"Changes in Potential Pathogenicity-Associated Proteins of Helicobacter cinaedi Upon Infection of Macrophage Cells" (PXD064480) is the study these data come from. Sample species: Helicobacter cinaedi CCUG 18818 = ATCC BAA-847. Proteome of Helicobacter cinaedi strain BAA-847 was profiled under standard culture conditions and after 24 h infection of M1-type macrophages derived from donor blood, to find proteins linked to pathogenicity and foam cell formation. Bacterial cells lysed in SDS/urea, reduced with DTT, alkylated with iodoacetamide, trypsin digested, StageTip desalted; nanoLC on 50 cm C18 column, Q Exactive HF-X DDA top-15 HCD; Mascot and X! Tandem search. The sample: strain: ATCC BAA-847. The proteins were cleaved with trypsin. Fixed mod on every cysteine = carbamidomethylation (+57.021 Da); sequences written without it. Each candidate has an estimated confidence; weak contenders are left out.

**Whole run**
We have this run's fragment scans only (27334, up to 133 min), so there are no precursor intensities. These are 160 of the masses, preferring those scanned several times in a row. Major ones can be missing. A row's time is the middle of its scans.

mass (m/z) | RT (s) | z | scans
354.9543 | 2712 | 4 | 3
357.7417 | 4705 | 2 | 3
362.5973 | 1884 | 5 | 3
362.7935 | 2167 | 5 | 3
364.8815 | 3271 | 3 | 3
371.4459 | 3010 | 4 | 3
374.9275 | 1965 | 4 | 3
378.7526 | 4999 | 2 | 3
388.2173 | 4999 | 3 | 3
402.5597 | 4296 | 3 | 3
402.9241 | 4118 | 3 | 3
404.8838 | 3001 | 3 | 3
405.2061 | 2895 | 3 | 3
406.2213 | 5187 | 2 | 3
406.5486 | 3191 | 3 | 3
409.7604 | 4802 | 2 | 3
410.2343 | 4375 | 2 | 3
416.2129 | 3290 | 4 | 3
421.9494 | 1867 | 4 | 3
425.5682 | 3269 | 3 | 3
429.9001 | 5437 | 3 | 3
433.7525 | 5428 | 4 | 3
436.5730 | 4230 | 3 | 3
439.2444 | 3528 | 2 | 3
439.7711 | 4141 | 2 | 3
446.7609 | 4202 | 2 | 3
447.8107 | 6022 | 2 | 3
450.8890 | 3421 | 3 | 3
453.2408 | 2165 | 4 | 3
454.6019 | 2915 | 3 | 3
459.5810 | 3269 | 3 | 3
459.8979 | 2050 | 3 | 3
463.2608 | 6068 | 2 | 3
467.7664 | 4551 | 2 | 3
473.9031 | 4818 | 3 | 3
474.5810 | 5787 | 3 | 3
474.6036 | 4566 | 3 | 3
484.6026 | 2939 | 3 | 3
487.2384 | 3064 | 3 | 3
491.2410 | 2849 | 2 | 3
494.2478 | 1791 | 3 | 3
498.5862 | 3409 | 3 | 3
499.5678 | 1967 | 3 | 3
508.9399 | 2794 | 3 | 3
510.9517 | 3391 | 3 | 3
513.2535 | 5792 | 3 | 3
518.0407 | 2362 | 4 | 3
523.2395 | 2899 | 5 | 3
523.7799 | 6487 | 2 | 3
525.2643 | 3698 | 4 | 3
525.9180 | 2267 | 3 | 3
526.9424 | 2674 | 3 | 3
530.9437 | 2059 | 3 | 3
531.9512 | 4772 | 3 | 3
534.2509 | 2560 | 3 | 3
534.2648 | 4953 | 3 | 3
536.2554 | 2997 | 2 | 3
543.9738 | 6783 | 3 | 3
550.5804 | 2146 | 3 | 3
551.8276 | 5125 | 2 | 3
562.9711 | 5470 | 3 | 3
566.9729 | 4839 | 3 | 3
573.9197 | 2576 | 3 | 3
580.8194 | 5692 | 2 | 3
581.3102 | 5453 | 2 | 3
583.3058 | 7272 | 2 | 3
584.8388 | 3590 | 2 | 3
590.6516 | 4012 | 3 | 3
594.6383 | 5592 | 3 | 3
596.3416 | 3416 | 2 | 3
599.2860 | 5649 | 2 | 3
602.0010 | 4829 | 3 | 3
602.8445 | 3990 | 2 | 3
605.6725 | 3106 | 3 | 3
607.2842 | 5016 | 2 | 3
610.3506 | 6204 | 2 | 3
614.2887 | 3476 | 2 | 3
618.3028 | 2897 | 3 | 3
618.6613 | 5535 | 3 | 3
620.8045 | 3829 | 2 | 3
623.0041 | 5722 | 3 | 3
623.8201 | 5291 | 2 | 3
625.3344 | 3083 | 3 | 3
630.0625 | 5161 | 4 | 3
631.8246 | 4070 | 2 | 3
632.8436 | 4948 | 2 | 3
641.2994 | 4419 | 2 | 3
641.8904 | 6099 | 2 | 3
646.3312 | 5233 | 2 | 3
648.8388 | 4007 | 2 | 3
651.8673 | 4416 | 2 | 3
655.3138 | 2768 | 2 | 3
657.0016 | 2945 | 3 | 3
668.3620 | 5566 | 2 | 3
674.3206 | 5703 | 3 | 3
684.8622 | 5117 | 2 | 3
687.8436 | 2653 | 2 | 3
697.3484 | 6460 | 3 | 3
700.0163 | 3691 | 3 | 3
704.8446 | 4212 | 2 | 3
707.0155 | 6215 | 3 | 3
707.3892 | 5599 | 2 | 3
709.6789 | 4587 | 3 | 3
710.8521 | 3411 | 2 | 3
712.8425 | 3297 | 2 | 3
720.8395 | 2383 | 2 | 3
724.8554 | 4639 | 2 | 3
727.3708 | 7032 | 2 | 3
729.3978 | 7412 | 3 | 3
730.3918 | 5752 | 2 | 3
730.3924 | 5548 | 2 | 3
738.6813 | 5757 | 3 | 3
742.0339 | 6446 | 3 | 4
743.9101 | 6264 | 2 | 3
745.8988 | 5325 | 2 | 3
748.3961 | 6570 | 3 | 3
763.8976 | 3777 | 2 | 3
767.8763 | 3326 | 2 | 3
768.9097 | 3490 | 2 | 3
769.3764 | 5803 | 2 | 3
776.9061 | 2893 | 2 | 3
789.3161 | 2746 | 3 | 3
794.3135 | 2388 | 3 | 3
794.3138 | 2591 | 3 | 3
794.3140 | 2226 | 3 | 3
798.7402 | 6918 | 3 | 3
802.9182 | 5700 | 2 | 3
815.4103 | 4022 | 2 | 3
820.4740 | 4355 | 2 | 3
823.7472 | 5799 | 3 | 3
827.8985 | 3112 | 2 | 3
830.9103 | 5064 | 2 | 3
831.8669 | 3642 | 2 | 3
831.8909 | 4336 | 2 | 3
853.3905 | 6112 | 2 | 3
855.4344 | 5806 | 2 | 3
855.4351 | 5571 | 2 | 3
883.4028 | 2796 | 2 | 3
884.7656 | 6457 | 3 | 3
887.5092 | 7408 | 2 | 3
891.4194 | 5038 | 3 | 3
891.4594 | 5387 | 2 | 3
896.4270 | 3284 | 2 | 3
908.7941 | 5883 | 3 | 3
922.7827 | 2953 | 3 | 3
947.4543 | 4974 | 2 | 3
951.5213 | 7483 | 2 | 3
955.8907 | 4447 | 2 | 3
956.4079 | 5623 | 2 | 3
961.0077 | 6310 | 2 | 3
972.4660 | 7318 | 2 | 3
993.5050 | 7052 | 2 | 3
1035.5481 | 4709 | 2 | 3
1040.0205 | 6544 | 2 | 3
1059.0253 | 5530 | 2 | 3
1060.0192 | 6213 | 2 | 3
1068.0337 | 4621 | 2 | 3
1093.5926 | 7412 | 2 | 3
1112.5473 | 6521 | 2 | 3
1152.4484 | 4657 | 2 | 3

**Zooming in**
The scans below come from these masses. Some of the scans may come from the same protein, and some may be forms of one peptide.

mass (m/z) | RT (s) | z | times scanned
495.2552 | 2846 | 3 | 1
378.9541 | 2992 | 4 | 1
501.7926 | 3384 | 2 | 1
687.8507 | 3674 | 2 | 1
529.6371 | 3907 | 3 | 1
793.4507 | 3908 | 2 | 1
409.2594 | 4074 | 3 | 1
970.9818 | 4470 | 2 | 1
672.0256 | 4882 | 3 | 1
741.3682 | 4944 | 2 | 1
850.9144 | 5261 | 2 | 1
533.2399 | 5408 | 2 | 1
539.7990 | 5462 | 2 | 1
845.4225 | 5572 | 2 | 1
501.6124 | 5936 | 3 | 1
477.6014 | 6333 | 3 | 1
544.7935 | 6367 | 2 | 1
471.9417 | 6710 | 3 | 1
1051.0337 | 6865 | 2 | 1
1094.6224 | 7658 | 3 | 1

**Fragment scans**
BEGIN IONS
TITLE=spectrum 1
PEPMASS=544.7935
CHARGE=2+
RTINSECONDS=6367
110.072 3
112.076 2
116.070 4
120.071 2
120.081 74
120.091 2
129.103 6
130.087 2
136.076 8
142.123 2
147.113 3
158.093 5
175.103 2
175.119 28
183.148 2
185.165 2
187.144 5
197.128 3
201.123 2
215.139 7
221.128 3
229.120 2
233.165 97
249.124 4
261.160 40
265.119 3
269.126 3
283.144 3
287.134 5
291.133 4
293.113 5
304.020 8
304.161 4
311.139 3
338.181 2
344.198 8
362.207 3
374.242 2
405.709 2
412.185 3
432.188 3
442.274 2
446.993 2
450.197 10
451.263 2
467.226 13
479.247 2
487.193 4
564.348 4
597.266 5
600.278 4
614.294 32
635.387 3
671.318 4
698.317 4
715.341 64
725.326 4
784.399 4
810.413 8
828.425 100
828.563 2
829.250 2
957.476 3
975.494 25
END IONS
Peak assignments:
* 175.12 = y1 +R
* 304.16 = y2 +E
* 467.23 = y3 +Y
* 614.29 = y4 +F
* 715.34 = y5 +T
* 828.43 = y6 +L
* 975.49 = y7 +F
* 261.16 = b2 +LF
* 374.24 = b3 +L
* 158.09 = y1-NH3
* 287.13 = y2-NH3
* 450.20 = y3-NH3
* 597.27 = y4-NH3
* 698.32 = y5-NH3
* 810.41 = y6-H2O
* 405.71 = y6-H2O 2+
* 957.48 = y7-H2O
* 479.25 = y7-H2O 2+
* 233.17 = a2
* 187.14 = LT-CO internal
* 197.13 = LT-H2O internal
* 215.14 = LT internal
* 221.13 = TF-CO internal
* 249.12 = TF internal
* 265.12 = YE-CO internal
* 283.14 = FY-CO internal
* 293.11 = YE internal
* 311.14 = FY internal
* 344.20 = FLT-H2O internal
* 362.21 = FLT internal
* 412.19 = TFY internal
* 120.08 = immonium F
* 136.08 = immonium Y
Best hit: LFLTFYER - 99%
Protein: Motility accessory factor (HCBAA847_1111, A0AAI8MMJ0)

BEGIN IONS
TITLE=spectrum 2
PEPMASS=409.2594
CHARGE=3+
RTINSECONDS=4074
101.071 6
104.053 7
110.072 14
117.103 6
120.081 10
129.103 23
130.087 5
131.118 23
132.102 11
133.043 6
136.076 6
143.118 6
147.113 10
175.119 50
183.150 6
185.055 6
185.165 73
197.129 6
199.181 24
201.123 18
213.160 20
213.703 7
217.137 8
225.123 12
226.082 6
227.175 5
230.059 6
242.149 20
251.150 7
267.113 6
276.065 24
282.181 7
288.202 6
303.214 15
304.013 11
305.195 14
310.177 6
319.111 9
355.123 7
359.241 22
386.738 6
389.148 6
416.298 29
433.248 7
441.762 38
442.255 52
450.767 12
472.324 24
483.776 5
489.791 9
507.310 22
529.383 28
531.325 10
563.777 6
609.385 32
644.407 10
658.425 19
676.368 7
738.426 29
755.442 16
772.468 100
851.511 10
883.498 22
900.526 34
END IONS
Peak assignments:
* 175.12 = y1 +R
* 303.21 = y2 +K
* 416.30 = y3 +L
* 529.38 = y4 +L
* 658.43 = y5 +E
* 772.47 = y6 +N
* 386.74 = y6 2+
* 900.53 = y7 +Q
* 450.77 = y7 2+
* 507.31 = y8 2+ +L
* 213.16 = b2 +VL
* 755.44 = y6-NH3
* 883.50 = y7-NH3
* 441.76 = y7-H2O 2+
* 442.26 = y7-NH3 2+
* 185.17 = a2
* 199.18 = LL-CO internal
* 227.18 = LL internal
* 242.15 = LQ internal
* 101.07 = immonium Q
Best hit: VLLQNELLKR - 99%
Protein: Motility accessory factor (HCBAA847_1111, A0AAI8MMJ0)

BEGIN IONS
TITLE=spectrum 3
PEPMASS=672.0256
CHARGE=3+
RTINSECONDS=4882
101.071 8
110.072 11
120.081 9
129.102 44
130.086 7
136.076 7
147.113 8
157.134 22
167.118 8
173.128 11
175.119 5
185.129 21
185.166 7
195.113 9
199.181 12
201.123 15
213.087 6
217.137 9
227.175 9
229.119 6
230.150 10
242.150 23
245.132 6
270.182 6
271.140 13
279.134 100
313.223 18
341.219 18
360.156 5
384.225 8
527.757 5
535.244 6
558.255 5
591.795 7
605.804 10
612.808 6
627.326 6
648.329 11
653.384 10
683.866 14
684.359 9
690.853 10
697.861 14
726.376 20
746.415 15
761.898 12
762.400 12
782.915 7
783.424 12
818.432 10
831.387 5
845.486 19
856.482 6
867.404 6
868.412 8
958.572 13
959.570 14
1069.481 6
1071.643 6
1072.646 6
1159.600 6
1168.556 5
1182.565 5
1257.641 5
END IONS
Peak assignments:
* 147.11 = y1 +K
* 762.40 = y13 2+
* 627.33 = b5
* 129.10 = y1-H2O
* 130.09 = y1-NH3
* 690.85 = b12-NH3 2+
* 110.07 = immonium H
* 120.08 = immonium F
* 136.08 = immonium Y
Best hit: KDFVHIASAHYKPKDEK isolated at M+1 - 60%; alternatively AAAGGGGRGMRVVEKPEMLK - 10%
Protein: Lipoprotein (HCBAA847_1838, A0AAI8QHT0), if the peptide is right

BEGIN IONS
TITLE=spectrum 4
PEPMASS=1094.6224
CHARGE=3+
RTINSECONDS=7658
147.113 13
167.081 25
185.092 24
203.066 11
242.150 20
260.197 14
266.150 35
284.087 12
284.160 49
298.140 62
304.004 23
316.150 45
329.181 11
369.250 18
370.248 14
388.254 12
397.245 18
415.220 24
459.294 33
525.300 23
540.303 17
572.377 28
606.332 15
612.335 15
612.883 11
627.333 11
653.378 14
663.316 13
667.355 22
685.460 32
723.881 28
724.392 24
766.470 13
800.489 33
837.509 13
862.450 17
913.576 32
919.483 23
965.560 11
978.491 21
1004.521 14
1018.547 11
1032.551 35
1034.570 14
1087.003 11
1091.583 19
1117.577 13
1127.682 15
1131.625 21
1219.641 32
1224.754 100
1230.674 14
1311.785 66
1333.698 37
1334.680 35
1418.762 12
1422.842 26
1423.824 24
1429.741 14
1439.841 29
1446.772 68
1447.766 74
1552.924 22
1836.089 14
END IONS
Peak assignments:
* 147.11 = y1 +K
* 260.20 = y2 +I
* 388.25 = y3 +Q
* 459.29 = y4 +A
* 572.38 = y5 +L
* 685.46 = y6 +L
* 800.49 = y7 +D
* 913.58 = y8 +L
* 1127.68 = y10 +TL
* 1224.75 = y11 +P
* 612.88 = y11 2+
* 1311.79 = y12 +S
* 1439.84 = y13 +Q
* 1552.92 = y14 +I
* 1836.09 = y17 +PSV
* 203.07 = b2 +DS
* 316.15 = b3 +I
* 415.22 = b4 +V
* 978.49 = b9
* 1091.58 = b10 +I
* 1219.64 = b11 +Q
* 1333.70 = b12 +N
* 667.36 = b12 2+
* 1446.77 = b13 +L
* 723.88 = b13 2+
* 1422.84 = y13-NH3
* 298.14 = b3-H2O
* 1429.74 = b13-NH3
* 167.08 = PS-H2O internal
* 185.09 = PS internal
* 242.15 = IQ internal
* 266.15 = PSV-H2O internal
* 284.16 = PSV internal
* 329.18 = IQS internal
* 397.25 = LPSV internal
* 525.30 = PSVIQ internal
* 540.30 = PTLLD internal
* 612.34 = PSVIQS internal
* 1447.77 = b13 iso1
Best hit: DSIVGIQQHIQNLPSVIQSPTLLDLLAQIK - 99%
Protein: Motility accessory factor (HCBAA847_1111, A0AAI8MMJ0)

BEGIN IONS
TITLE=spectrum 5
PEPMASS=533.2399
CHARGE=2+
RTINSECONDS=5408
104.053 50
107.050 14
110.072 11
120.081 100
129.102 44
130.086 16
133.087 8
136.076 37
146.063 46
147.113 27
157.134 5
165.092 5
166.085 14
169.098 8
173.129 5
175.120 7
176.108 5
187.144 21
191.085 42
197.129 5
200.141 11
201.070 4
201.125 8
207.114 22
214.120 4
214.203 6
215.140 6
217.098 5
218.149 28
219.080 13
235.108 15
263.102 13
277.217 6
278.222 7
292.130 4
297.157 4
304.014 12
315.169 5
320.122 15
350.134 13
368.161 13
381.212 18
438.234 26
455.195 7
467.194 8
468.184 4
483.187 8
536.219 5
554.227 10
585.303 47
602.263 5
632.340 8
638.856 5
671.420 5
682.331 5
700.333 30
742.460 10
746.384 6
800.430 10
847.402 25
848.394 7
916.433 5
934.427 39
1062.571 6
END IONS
Peak assignments:
* 147.11 = y1 +K
* 218.15 = y2 +A
* 381.21 = y3 +Y
* 438.23 = y4 +G
* 585.30 = y5 +F
* 700.33 = y6 +D
* 847.40 = y7 +F
* 934.43 = y8 +S
* 219.08 = b2 +MS
* 129.10 = y1-H2O
* 130.09 = y1-NH3
* 200.14 = y2-H2O
* 201.13 = y2-NH3
* 201.07 = b2-H2O
* 191.09 = a2
* 207.11 = SF-CO internal
* 217.10 = SF-H2O internal
* 235.11 = SF internal
* 263.10 = FD internal
* 292.13 = GYA internal
* 320.12 = DFG internal
* 350.13 = SFD internal
* 368.16 = FGY internal
* 467.19 = FDFG internal
* 483.19 = DFGY internal
* 104.05 = immonium M
* 120.08 = immonium F
* 136.08 = immonium Y
Best hit: MSFDFGYAK - 99%
Protein: Lipoprotein (HCBAA847_1838, A0AAI8QHT0)

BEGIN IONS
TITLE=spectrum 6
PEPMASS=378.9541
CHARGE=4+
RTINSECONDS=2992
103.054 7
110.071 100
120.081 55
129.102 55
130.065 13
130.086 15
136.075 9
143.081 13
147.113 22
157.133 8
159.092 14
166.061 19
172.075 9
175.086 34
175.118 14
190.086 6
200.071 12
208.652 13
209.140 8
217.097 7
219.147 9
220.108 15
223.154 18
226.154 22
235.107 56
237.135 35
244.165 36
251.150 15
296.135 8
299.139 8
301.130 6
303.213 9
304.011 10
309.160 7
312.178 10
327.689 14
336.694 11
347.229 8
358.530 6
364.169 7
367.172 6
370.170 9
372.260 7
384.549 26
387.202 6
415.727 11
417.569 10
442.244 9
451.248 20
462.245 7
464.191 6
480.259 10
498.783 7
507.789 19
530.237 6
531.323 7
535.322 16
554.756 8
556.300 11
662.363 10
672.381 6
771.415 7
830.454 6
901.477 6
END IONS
Peak assignments:
* 147.11 = y1 +K
* 244.17 = y2 +P
* 372.26 = y3 +K
* 535.32 = y4 +Y
* 672.38 = y5 +H
* 336.69 = y5 2+
* 830.45 = y7 +SA
* 415.73 = y7 2+
* 901.48 = y8 +A
* 451.25 = y8 2+
* 507.79 = y9 2+ +I
* 384.55 = y10 3+ +H
* 417.57 = y11 3+ +V
* 129.10 = y1-H2O
* 130.09 = y1-NH3
* 226.15 = y2-H2O
* 442.24 = y8-H2O 2+
* 498.78 = y9-H2O 2+
* 235.11 = a2
* 209.14 = VH-CO internal
* 223.15 = HI-CO internal
* 237.14 = VH internal
* 251.15 = HI internal
* 296.14 = SAH internal
* 301.13 = HY internal
* 367.17 = ASAH internal
* 110.07 = immonium H
* 120.08 = immonium F
* 136.08 = immonium Y
Best hit: DFVHIASAHYKPK - 99%
Protein: Lipoprotein (HCBAA847_1838, A0AAI8QHT0)

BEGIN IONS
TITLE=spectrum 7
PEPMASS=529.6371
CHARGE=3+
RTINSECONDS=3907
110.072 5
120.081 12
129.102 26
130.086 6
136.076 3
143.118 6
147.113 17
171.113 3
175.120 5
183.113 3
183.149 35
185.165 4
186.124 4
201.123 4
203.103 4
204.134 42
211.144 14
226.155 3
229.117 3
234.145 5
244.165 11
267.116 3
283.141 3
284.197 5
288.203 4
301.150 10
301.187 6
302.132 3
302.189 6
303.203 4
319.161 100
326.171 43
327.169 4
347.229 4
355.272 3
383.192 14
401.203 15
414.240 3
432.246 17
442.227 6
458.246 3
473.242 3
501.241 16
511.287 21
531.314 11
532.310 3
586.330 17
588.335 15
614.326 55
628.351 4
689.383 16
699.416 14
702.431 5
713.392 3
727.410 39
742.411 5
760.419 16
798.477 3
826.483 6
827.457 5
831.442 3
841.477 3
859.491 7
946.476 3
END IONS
Peak assignments:
* 147.11 = y1 +K
* 234.15 = y2 +S
* 347.23 = y3 +L
* 531.31 = y5 +PS
* 588.34 = y6 +G
* 689.38 = y7 +T
* 760.42 = y8 +A
* 859.49 = y9 +V
* 501.24 = b5
* 614.33 = b6 +I
* 727.41 = b7 +I
* 826.48 = b8 +V
* 129.10 = y1-H2O
* 130.09 = y1-NH3
* 742.41 = y8-H2O
* 841.48 = y9-H2O
* 586.33 = a6
* 699.42 = a7
* 284.20 = IVA internal
* 327.17 = ATGP internal
* 401.20 = DTAI internal
Best hit: GRDTAIIVATGPSLSK isolated at M+1 - 99%
Protein: Motility accessory factor (HCBAA847_1111, A0AAI8MMJ0)

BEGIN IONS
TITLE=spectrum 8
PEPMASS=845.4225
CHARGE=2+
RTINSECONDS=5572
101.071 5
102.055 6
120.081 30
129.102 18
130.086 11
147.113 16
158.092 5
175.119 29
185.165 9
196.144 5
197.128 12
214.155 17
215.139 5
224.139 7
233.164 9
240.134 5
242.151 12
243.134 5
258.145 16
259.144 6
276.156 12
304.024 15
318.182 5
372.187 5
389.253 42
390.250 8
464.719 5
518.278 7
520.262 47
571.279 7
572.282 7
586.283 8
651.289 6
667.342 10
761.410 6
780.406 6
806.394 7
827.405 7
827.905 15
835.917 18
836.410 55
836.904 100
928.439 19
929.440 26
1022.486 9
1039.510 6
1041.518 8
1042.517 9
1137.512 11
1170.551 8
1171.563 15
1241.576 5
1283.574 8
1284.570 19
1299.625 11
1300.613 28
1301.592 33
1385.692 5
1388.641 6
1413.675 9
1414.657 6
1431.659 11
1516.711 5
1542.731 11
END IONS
Peak assignments:
* 147.11 = y1 +K
* 276.16 = y2 +E
* 518.28 = y4 +EL
* 571.28 = b5
* 928.44 = b8 +ELD
* 464.72 = b8 2+
* 1041.52 = b9 +L
* 1170.55 = b10 +E
* 1299.63 = b11 +E
* 129.10 = y1-H2O
* 130.09 = y1-NH3
* 258.15 = y2-H2O
* 102.06 = a1
* 835.92 = parent-NH3 2+
* 572.28 = b5 iso1
* 929.44 = b8 iso1
* 1042.52 = b9 iso1
* 1171.56 = b10 iso1
Best hit: EGRLDELDLEELEK isolated at M+2 - 90%
Protein: Motility accessory factor (HCBAA847_1111, A0AAI8MMJ0)

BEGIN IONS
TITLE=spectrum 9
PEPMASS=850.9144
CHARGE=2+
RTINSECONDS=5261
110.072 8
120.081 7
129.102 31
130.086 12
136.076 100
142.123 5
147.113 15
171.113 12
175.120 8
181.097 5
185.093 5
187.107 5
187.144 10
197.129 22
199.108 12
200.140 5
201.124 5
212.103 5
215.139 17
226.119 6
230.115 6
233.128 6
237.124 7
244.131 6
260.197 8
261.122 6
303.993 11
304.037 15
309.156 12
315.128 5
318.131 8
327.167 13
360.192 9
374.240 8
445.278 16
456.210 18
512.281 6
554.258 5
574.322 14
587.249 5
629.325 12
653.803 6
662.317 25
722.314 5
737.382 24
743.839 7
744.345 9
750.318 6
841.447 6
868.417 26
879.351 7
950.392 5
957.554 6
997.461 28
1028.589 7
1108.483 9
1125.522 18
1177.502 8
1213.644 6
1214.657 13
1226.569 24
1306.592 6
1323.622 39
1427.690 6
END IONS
Peak assignments:
* 147.11 = y1 +K
* 260.20 = y2 +L
* 374.24 = y3 +N
* 445.28 = y4 +A
* 574.32 = y5 +E
* 737.38 = y6 +Y
* 868.42 = y7 +M
* 997.46 = y8 +E
* 1125.52 = y9 +Q
* 1226.57 = y10 +T
* 1323.62 = y11 +P
* 662.32 = y11 2+
* 743.84 = y12 2+ +Y
* 215.14 = b2 +LT
* 129.10 = y1-H2O
* 130.09 = y1-NH3
* 554.26 = y9-H2O 2+
* 1306.59 = y11-NH3
* 653.80 = y11-NH3 2+
* 197.13 = b2-H2O
* 360.19 = b3-H2O
* 187.14 = a2
* 171.11 = PT-CO internal
* 181.10 = PT-H2O internal
* 199.11 = PT internal
* 212.10 = TQ-H2O internal
* 230.12 = TQ internal
* 233.13 = YP-CO internal
* 261.12 = YP internal
* 309.16 = PTQ-H2O internal
* 315.13 = EAN internal
* 327.17 = PTQ internal
* 456.21 = PTQE internal
* 587.25 = PTQEM internal
* 136.08 = immonium Y
* 744.35 = y12 2+ iso1
Best hit: LTYPTQEMYEANLK - 99%
Protein: Motility accessory factor (HCBAA847_1111, A0AAI8MMJ0)

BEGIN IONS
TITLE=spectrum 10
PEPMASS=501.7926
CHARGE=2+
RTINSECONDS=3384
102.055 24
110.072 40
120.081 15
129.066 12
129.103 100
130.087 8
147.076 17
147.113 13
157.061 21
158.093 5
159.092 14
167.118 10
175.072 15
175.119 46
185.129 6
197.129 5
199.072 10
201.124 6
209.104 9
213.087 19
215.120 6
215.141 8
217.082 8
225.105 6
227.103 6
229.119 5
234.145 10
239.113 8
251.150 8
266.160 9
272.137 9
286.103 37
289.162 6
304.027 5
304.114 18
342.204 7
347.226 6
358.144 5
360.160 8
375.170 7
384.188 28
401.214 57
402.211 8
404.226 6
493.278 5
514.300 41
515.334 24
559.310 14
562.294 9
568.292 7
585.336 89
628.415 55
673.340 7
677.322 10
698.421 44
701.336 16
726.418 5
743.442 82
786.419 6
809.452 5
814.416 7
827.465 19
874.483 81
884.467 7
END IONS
Peak assignments:
* 175.12 = y1 +R
* 289.16 = y2 +N
* 515.33 = y4 +LL
* 628.42 = y5 +I
* 743.44 = y6 +D
* 874.48 = y7 +M
* 375.17 = b3 +KMD
* 158.09 = y1-NH3
* 272.14 = y2-NH3
* 726.42 = y6-NH3
* 358.14 = b3-NH3
* 493.28 = parent-NH3 2+
* 342.20 = DIL internal
* 360.16 = MDI internal
Best hit: KMDILLNR - 99%
Protein: Biopolymer transport protein (exbB, A0AAI8QGB3)

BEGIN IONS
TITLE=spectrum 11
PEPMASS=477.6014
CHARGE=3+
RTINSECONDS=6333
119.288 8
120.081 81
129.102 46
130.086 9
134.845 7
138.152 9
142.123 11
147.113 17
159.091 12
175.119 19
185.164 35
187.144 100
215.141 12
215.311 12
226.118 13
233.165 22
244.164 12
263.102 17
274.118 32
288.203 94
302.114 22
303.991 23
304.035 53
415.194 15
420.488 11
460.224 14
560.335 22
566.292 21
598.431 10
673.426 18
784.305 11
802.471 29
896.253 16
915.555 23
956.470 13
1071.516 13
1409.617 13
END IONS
Peak assignments:
* 147.11 = y1 +K
* 673.43 = y6
* 802.47 = y7 +E
* 915.56 = y8 +I
* 215.14 = b2 +TL
* 129.10 = y1-H2O
* 130.09 = y1-NH3
* 187.14 = a2
* 159.09 = immonium W
Best hit: TLDWIELGLKDK - 99%
Protein: Motility accessory factor (HCBAA847_1111, A0AAI8MMJ0)

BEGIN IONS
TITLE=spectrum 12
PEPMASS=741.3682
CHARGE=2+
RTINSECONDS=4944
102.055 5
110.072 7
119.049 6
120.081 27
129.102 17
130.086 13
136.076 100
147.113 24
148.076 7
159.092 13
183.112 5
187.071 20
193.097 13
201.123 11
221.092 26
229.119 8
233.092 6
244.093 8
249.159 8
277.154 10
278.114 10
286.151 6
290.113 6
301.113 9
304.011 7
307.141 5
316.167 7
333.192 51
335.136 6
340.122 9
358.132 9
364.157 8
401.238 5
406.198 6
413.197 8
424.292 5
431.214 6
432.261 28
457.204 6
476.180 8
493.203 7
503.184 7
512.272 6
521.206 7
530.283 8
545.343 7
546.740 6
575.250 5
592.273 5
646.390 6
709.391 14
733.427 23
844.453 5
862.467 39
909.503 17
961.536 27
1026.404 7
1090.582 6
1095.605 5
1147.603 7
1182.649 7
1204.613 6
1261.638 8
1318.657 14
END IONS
Peak assignments:
* 147.11 = y1 +K
* 333.19 = y2 +W
* 432.26 = y3 +V
* 545.34 = y4 +I
* 646.39 = y5 +T
* 733.43 = y6 +S
* 862.47 = y7 +E
* 961.54 = y8 +V
* 1090.58 = y9 +E
* 1147.60 = y10 +G
* 1204.61 = y11 +G
* 1261.64 = y12 +G
* 1318.66 = y13 +G
* 221.09 = b2 +YG
* 278.11 = b3 +G
* 335.14 = b4 +G
* 521.21 = b6 +GE
* 129.10 = y1-H2O
* 130.09 = y1-NH3
* 316.17 = y2-NH3
* 844.45 = y7-H2O
* 503.18 = b6-H2O
* 193.10 = a2
* 307.14 = a4
* 493.20 = a6
* 187.07 = GE internal
* 201.12 = EV-CO internal
* 229.12 = EV internal
* 244.09 = GGE internal
* 301.11 = GGGE internal
* 401.24 = STIV internal
* 431.21 = ESTI internal
* 102.06 = immonium E
* 136.08 = immonium Y
* 159.09 = immonium W
Best hit: YGGGGEVESTIVWK - 99%
Protein: Motility accessory factor (HCBAA847_1111, A0AAI8MMJ0)

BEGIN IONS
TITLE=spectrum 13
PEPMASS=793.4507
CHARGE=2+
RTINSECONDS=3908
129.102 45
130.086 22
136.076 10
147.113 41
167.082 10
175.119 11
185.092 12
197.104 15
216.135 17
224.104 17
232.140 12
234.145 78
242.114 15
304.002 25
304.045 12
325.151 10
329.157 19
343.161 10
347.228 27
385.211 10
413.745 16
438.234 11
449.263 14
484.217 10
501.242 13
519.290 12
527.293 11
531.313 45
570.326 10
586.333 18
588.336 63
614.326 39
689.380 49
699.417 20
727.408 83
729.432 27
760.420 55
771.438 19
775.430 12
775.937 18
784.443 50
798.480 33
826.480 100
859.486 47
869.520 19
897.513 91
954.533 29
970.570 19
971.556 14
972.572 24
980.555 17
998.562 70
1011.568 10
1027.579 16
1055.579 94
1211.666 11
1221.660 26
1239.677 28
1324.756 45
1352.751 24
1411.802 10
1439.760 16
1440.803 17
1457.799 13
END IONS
Peak assignments:
* 147.11 = y1 +K
* 234.15 = y2 +S
* 347.23 = y3 +L
* 531.31 = y5 +PS
* 588.34 = y6 +G
* 689.38 = y7 +T
* 760.42 = y8 +A
* 859.49 = y9 +V
* 972.57 = y10 +I
* 329.16 = b3 +GRD
* 501.24 = b5 +TA
* 614.33 = b6 +I
* 727.41 = b7 +I
* 826.48 = b8 +V
* 413.75 = b8 2+
* 897.51 = b9 +A
* 449.26 = b9 2+
* 998.56 = b10 +T
* 1055.58 = b11 +G
* 1239.68 = b13 +PS
* 1352.75 = b14 +L
* 129.10 = y1-H2O
* 130.09 = y1-NH3
* 216.14 = y2-H2O
* 570.33 = y6-H2O
* 197.10 = b2-NH3
* 484.22 = b5-NH3
* 980.56 = b10-H2O
* 519.29 = b11-H2O 2+
* 1221.66 = b13-H2O
* 586.33 = a6
* 699.42 = a7
* 798.48 = a8
* 869.52 = a9
* 970.57 = a10
* 1211.67 = a13
* 1324.76 = a14
* 784.44 = parent-H2O 2+
* 167.08 = PS-H2O internal
* 185.09 = PS internal
* 224.10 = GPS-H2O internal
* 242.11 = GPS internal
* 343.16 = TGPS internal
* 385.21 = PSLS internal
Best hit: GRDTAIIVATGPSLSK - 99%
Protein: Motility accessory factor (HCBAA847_1111, A0AAI8MMJ0)

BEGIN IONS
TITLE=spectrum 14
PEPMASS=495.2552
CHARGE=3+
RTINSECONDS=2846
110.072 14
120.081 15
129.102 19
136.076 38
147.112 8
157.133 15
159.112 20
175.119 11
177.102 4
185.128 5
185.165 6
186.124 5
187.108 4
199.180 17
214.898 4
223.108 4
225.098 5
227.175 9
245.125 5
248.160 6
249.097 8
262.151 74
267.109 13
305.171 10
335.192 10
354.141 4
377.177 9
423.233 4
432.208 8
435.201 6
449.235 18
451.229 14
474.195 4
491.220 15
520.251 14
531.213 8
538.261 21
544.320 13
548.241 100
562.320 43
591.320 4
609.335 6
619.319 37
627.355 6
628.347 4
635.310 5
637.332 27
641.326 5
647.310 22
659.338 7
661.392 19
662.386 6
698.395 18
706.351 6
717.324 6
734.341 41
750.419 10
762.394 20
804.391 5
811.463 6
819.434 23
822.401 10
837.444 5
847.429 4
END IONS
Peak assignments:
* 175.12 = y1 +R
* 262.15 = y2 +S
* 377.18 = y3 +D
* 491.22 = y4 +N
* 548.24 = y5 +G
* 647.31 = y6 +V
* 734.34 = y7 +S
* 847.43 = y8 +I
* 185.13 = b2 +AI
* 451.23 = b4 +EH
* 538.26 = b5 +S
* 637.33 = b6 +V
* 750.42 = b7 +I
* 837.44 = b8 +S
* 245.13 = y2-NH3
* 474.20 = y4-NH3
* 531.21 = y5-NH3
* 520.25 = b5-H2O
* 619.32 = b6-H2O
* 819.43 = b8-H2O
* 157.13 = a2
* 423.23 = a4
* 609.34 = a6
* 159.11 = SV-CO internal
* 187.11 = SV internal
* 225.10 = HS internal
* 249.10 = EH-H2O internal
* 267.11 = EH internal
* 354.14 = EHS internal
* 110.07 = immonium H
Best hit: AIEHSVISVGNDSR - 99%
Protein: Motility accessory factor (HCBAA847_1111, A0AAI8MMJ0)
Another precursor seems to contribute: GKLESGSYVLNSTK, 3+, precursor 494.93. Ions: y1 147.11, b2 186.12, y2 248.16, y3 335.19, y4 449.24, y5 562.32, b7 659.34, b8 822.40

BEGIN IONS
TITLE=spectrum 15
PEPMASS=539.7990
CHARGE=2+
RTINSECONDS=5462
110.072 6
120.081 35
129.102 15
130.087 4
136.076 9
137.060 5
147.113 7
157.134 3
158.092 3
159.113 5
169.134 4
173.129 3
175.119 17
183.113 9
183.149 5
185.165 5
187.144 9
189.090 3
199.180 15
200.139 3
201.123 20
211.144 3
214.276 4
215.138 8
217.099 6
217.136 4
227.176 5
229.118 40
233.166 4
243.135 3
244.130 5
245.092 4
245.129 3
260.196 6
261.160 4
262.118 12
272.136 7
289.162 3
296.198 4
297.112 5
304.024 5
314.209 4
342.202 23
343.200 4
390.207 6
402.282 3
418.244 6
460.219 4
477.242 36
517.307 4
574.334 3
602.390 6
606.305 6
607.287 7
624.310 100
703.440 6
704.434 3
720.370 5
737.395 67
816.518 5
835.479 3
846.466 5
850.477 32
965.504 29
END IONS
Peak assignments:
* 175.12 = y1 +R
* 289.16 = y2 +N
* 390.21 = y3 +T
* 477.24 = y4 +S
* 624.31 = y5 +F
* 737.40 = y6 +L
* 850.48 = y7 +I
* 965.50 = y8 +D
* 229.12 = b2 +ID
* 342.20 = b3 +I
* 158.09 = y1-NH3
* 272.14 = y2-NH3
* 460.22 = y4-NH3
* 606.31 = y5-H2O
* 607.29 = y5-NH3
* 720.37 = y6-NH3
* 201.12 = a2
* 314.21 = a3
* 199.18 = IL-CO internal
* 227.18 = IL internal
* 233.17 = LF-CO internal
* 261.16 = LF internal
* 120.08 = immonium F
Best hit: IDILFSTNR - 99%
Protein: Motility accessory factor (HCBAA847_1111, A0AAI8MMJ0)

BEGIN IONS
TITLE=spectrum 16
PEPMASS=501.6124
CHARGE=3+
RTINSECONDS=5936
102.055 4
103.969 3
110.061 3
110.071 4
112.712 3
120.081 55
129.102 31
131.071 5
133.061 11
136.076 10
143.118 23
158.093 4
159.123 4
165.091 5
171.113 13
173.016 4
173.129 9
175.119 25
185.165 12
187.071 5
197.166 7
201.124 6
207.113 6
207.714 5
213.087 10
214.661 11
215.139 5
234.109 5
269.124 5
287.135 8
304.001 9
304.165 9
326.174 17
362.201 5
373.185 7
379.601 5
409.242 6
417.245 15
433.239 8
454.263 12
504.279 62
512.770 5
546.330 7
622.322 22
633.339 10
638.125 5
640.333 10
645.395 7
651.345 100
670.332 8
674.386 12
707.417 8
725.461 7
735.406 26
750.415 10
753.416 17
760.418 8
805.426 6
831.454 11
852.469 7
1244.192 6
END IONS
Peak assignments:
* 175.12 = y1 +R
* 304.17 = y2 +E
* 417.25 = y3 +L
* 504.28 = y4 +S
* 651.35 = y5 +F
* 326.17 = y5 2+
* 750.42 = y6 +V
* 187.07 = b2 +EG
* 640.33 = b6
* 753.42 = b7 +I
* 158.09 = y1-NH3
* 287.14 = y2-NH3
* 633.34 = y5-H2O
* 622.32 = b6-H2O
* 735.41 = b7-H2O
* 102.06 = a1
* 143.12 = GI-CO internal
* 171.11 = GI internal
* 173.13 = SL-CO internal
* 201.12 = SL internal
* 213.09 = PD internal
* 454.26 = IKPD internal
* 120.08 = immonium F
Best hit: EGIKPDIVFSLER - 99%
Protein: Motility accessory factor (HCBAA847_1111, A0AAI8MMJ0)

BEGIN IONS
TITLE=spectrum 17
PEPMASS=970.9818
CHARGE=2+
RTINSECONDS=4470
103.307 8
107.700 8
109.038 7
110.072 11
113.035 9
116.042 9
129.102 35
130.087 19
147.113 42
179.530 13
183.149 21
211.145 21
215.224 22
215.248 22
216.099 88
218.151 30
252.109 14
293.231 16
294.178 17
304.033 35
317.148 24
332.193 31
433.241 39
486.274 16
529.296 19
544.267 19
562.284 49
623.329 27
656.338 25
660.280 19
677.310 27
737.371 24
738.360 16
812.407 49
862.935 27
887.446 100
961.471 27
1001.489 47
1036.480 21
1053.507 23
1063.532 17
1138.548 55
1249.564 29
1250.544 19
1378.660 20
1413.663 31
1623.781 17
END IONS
Peak assignments:
* 147.11 = y1 +K
* 218.15 = y2 +A
* 332.19 = y3 +N
* 433.24 = y4 +T
* 562.28 = y5 +E
* 677.31 = y6 +D
* 887.45 = y8 +PL
* 1001.49 = y9 +N
* 1138.55 = y10 +H
* 1413.66 = y12 +FQ
* 812.41 = y14 2+ +PL
* 862.94 = y15 2+ +T
* 216.10 = b2 +TN
* 317.15 = b3 +T
* 1053.51 = b9
* 129.10 = y1-H2O
* 130.09 = y1-NH3
* 544.27 = y5-H2O
* 660.28 = y6-NH3
* 656.34 = b6-H2O
* 1036.48 = b9-NH3
* 623.33 = b11-H2O 2+
* 961.47 = parent-H2O 2+
* 183.15 = PL-CO internal
* 211.15 = PL internal
* 252.11 = HN internal
* 486.27 = PLFQ internal
* 737.37 = PLFQHN internal
* 110.07 = immonium H
Best hit: TNTPLFQHNPLDETNAK isolated at M+1 - 99%
Protein: Motility accessory factor (HCBAA847_1111, A0AAI8MMJ0)

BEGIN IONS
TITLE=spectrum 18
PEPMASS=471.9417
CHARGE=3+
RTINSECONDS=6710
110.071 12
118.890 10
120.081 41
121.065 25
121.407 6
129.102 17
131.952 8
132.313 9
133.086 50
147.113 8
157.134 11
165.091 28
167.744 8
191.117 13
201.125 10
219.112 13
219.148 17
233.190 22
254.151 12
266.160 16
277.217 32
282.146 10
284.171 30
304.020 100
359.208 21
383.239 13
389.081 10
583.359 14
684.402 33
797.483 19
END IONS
Peak assignments:
* 147.11 = y1 +K
* 284.17 = y2 +H
* 383.24 = y3 +V
* 583.36 = y5 +SI
* 684.40 = y6 +T
* 797.48 = y7 +I
* 129.10 = y1-H2O
* 266.16 = y2-H2O
* 282.15 = b3-H2O
* 110.07 = immonium H
* 120.08 = immonium F
Best hit: EGIVFAITSIVHK - 99%
Protein: Motility accessory factor (HCBAA847_1111, A0AAI8MMJ0)

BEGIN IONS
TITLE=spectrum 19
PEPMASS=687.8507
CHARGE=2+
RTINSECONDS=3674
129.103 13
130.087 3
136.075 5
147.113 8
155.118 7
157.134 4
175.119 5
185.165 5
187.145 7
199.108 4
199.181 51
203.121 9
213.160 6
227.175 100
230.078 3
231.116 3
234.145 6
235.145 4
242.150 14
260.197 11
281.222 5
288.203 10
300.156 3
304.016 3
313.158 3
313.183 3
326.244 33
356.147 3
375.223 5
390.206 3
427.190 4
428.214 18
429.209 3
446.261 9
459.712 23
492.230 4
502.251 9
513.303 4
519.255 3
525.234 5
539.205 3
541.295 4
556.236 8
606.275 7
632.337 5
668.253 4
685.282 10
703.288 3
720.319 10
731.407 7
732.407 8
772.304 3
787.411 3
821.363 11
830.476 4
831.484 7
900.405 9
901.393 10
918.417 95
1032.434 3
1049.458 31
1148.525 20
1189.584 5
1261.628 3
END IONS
Peak assignments:
* 147.11 = y1 +K
* 234.15 = y2 +S
* 492.23 = y4 +EE
* 606.28 = y5 +N
* 720.32 = y6 +N
* 821.36 = y7 +T
* 918.42 = y8 +P
* 459.71 = y8 2+
* 1049.46 = y9 +M
* 525.23 = y9 2+
* 1148.53 = y10 +V
* 227.18 = b2 +IL
* 326.24 = b3 +V
* 129.10 = y1-H2O
* 130.09 = y1-NH3
* 703.29 = y6-NH3
* 900.41 = y8-H2O
* 901.39 = y8-NH3
* 1032.43 = y9-NH3
* 199.18 = a2
* 185.17 = LV-CO internal
* 199.11 = PT internal
* 203.12 = VM-CO internal
* 213.16 = LV internal
* 231.12 = VM internal
* 556.24 = PTNNE internal
* 685.28 = PTNNEE internal
Best hit: ILVMPTNNEESK - 99%
Protein: Motility accessory factor (HCBAA847_1111, A0AAI8MMJ0)

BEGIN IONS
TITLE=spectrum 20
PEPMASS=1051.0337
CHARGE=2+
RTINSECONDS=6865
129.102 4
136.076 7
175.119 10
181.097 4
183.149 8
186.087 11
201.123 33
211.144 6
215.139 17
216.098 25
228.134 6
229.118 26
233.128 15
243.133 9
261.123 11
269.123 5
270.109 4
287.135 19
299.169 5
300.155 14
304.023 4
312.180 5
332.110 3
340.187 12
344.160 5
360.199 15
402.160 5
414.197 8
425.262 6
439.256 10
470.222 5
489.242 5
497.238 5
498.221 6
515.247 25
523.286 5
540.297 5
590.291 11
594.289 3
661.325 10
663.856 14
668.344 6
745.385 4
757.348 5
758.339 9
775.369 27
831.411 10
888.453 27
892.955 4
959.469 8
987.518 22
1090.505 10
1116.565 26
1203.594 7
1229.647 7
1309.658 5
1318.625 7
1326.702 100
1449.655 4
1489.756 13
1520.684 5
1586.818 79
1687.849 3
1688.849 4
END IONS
Peak assignments:
* 175.12 = y1 +R
* 360.20 = y4 +GGA
* 489.24 = y5 +E
* 590.29 = y6 +T
* 661.33 = y7 +A
* 888.45 = y9 +IN
* 987.52 = y10 +V
* 1116.57 = y11 +E
* 1229.65 = y12 +I
* 663.86 = y13 2+ +P
* 1489.76 = y14 +Y
* 745.39 = y14 2+
* 1586.82 = y15 +P
* 1687.85 = y16 +T
* 229.12 = b2 +DI
* 300.16 = b3 +A
* 414.20 = b4 +N
* 515.25 = b5 +T
* 775.37 = b7 +PY
* 1326.70 = b12
* 497.24 = b5-H2O
* 498.22 = b5-NH3
* 594.29 = b6-H2O
* 757.35 = b7-H2O
* 758.34 = b7-NH3
* 1309.66 = b12-NH3
* 201.12 = a2
* 183.15 = PI-CO internal
* 186.09 = AN internal
* 211.14 = PI internal
* 215.14 = IE-CO internal
* 216.10 = NT internal
* 228.13 = IN internal
* 233.13 = PY-CO internal
* 243.13 = IE internal
* 261.12 = PY internal
* 269.12 = ANT-H2O internal
* 287.14 = ANT internal
* 299.17 = IAN internal
* 340.19 = PIE internal
* 439.26 = PIEV internal
* 136.08 = immonium Y
* 1688.85 = y16 iso1
Best hit: DIANTPYPIEVINATEGGAR - 99%
Protein: Motility accessory factor (HCBAA847_1111, A0AAI8MMJ0)

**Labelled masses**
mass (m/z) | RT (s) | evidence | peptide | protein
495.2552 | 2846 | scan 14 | AIEHSVISVGNDSR | Motility accessory factor (A0AAI8MMJ0)
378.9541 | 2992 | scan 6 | DFVHIASAHYKPK | Lipoprotein (A0AAI8QHT0)
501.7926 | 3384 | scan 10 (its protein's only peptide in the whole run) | KMDILLNR | exbB (rests on one peptide)
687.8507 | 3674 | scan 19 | ILVMPTNNEESK | Motility accessory factor (A0AAI8MMJ0)
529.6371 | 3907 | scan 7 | GRDTAIIVATGPSLSK isolated at M+1 | Motility accessory factor (A0AAI8MMJ0)
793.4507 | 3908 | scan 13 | GRDTAIIVATGPSLSK | Motility accessory factor (A0AAI8MMJ0)
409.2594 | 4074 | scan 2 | VLLQNELLKR | Motility accessory factor (A0AAI8MMJ0)
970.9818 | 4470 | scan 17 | TNTPLFQHNPLDETNAK isolated at M+1 | Motility accessory factor (A0AAI8MMJ0)
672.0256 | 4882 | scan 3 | KDFVHIASAHYKPKDEK isolated at M+1 (uncertain) | Lipoprotein (A0AAI8QHT0), if the peptide is right
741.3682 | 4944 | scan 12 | YGGGGEVESTIVWK | Motility accessory factor (A0AAI8MMJ0)
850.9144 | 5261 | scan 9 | LTYPTQEMYEANLK | Motility accessory factor (A0AAI8MMJ0)
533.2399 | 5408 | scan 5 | MSFDFGYAK | Lipoprotein (A0AAI8QHT0)
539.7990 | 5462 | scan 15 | IDILFSTNR | Motility accessory factor (A0AAI8MMJ0)
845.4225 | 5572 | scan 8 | EGRLDELDLEELEK isolated at M+2 | Motility accessory factor (A0AAI8MMJ0)
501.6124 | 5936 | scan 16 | EGIKPDIVFSLER | Motility accessory factor (A0AAI8MMJ0)
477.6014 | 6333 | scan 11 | TLDWIELGLKDK | Motility accessory factor (A0AAI8MMJ0)
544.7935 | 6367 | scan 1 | LFLTFYER | Motility accessory factor (A0AAI8MMJ0)
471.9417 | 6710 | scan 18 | EGIVFAITSIVHK | Motility accessory factor (A0AAI8MMJ0)
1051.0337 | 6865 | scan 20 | DIANTPYPIEVINATEGGAR | Motility accessory factor (A0AAI8MMJ0)
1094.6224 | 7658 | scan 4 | DSIVGIQQHIQNLPSVIQSPTLLDLLAQIK | Motility accessory factor (A0AAI8MMJ0)

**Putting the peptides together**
- Scans 1, 2, 4, 7, 8, 9, 11, 12, 13, 14, 15, 16, 17, 18, 19 and 20: 15 peptides of Motility accessory factor (HCBAA847_1111, A0AAI8MMJ0). These scans cover residues 50-66, 92-101, 143-151, 186-245, 272-284, 301-313, 411-452, 479-492, 498-509, 532-545 and 584-595 of its 633 residues.
- Scans 5 and 6: 2 peptides of Lipoprotein (HCBAA847_1838, A0AAI8QHT0). These scans cover residues 24-36 and 165-173 of its 180 residues. Scan 3 may belong here too.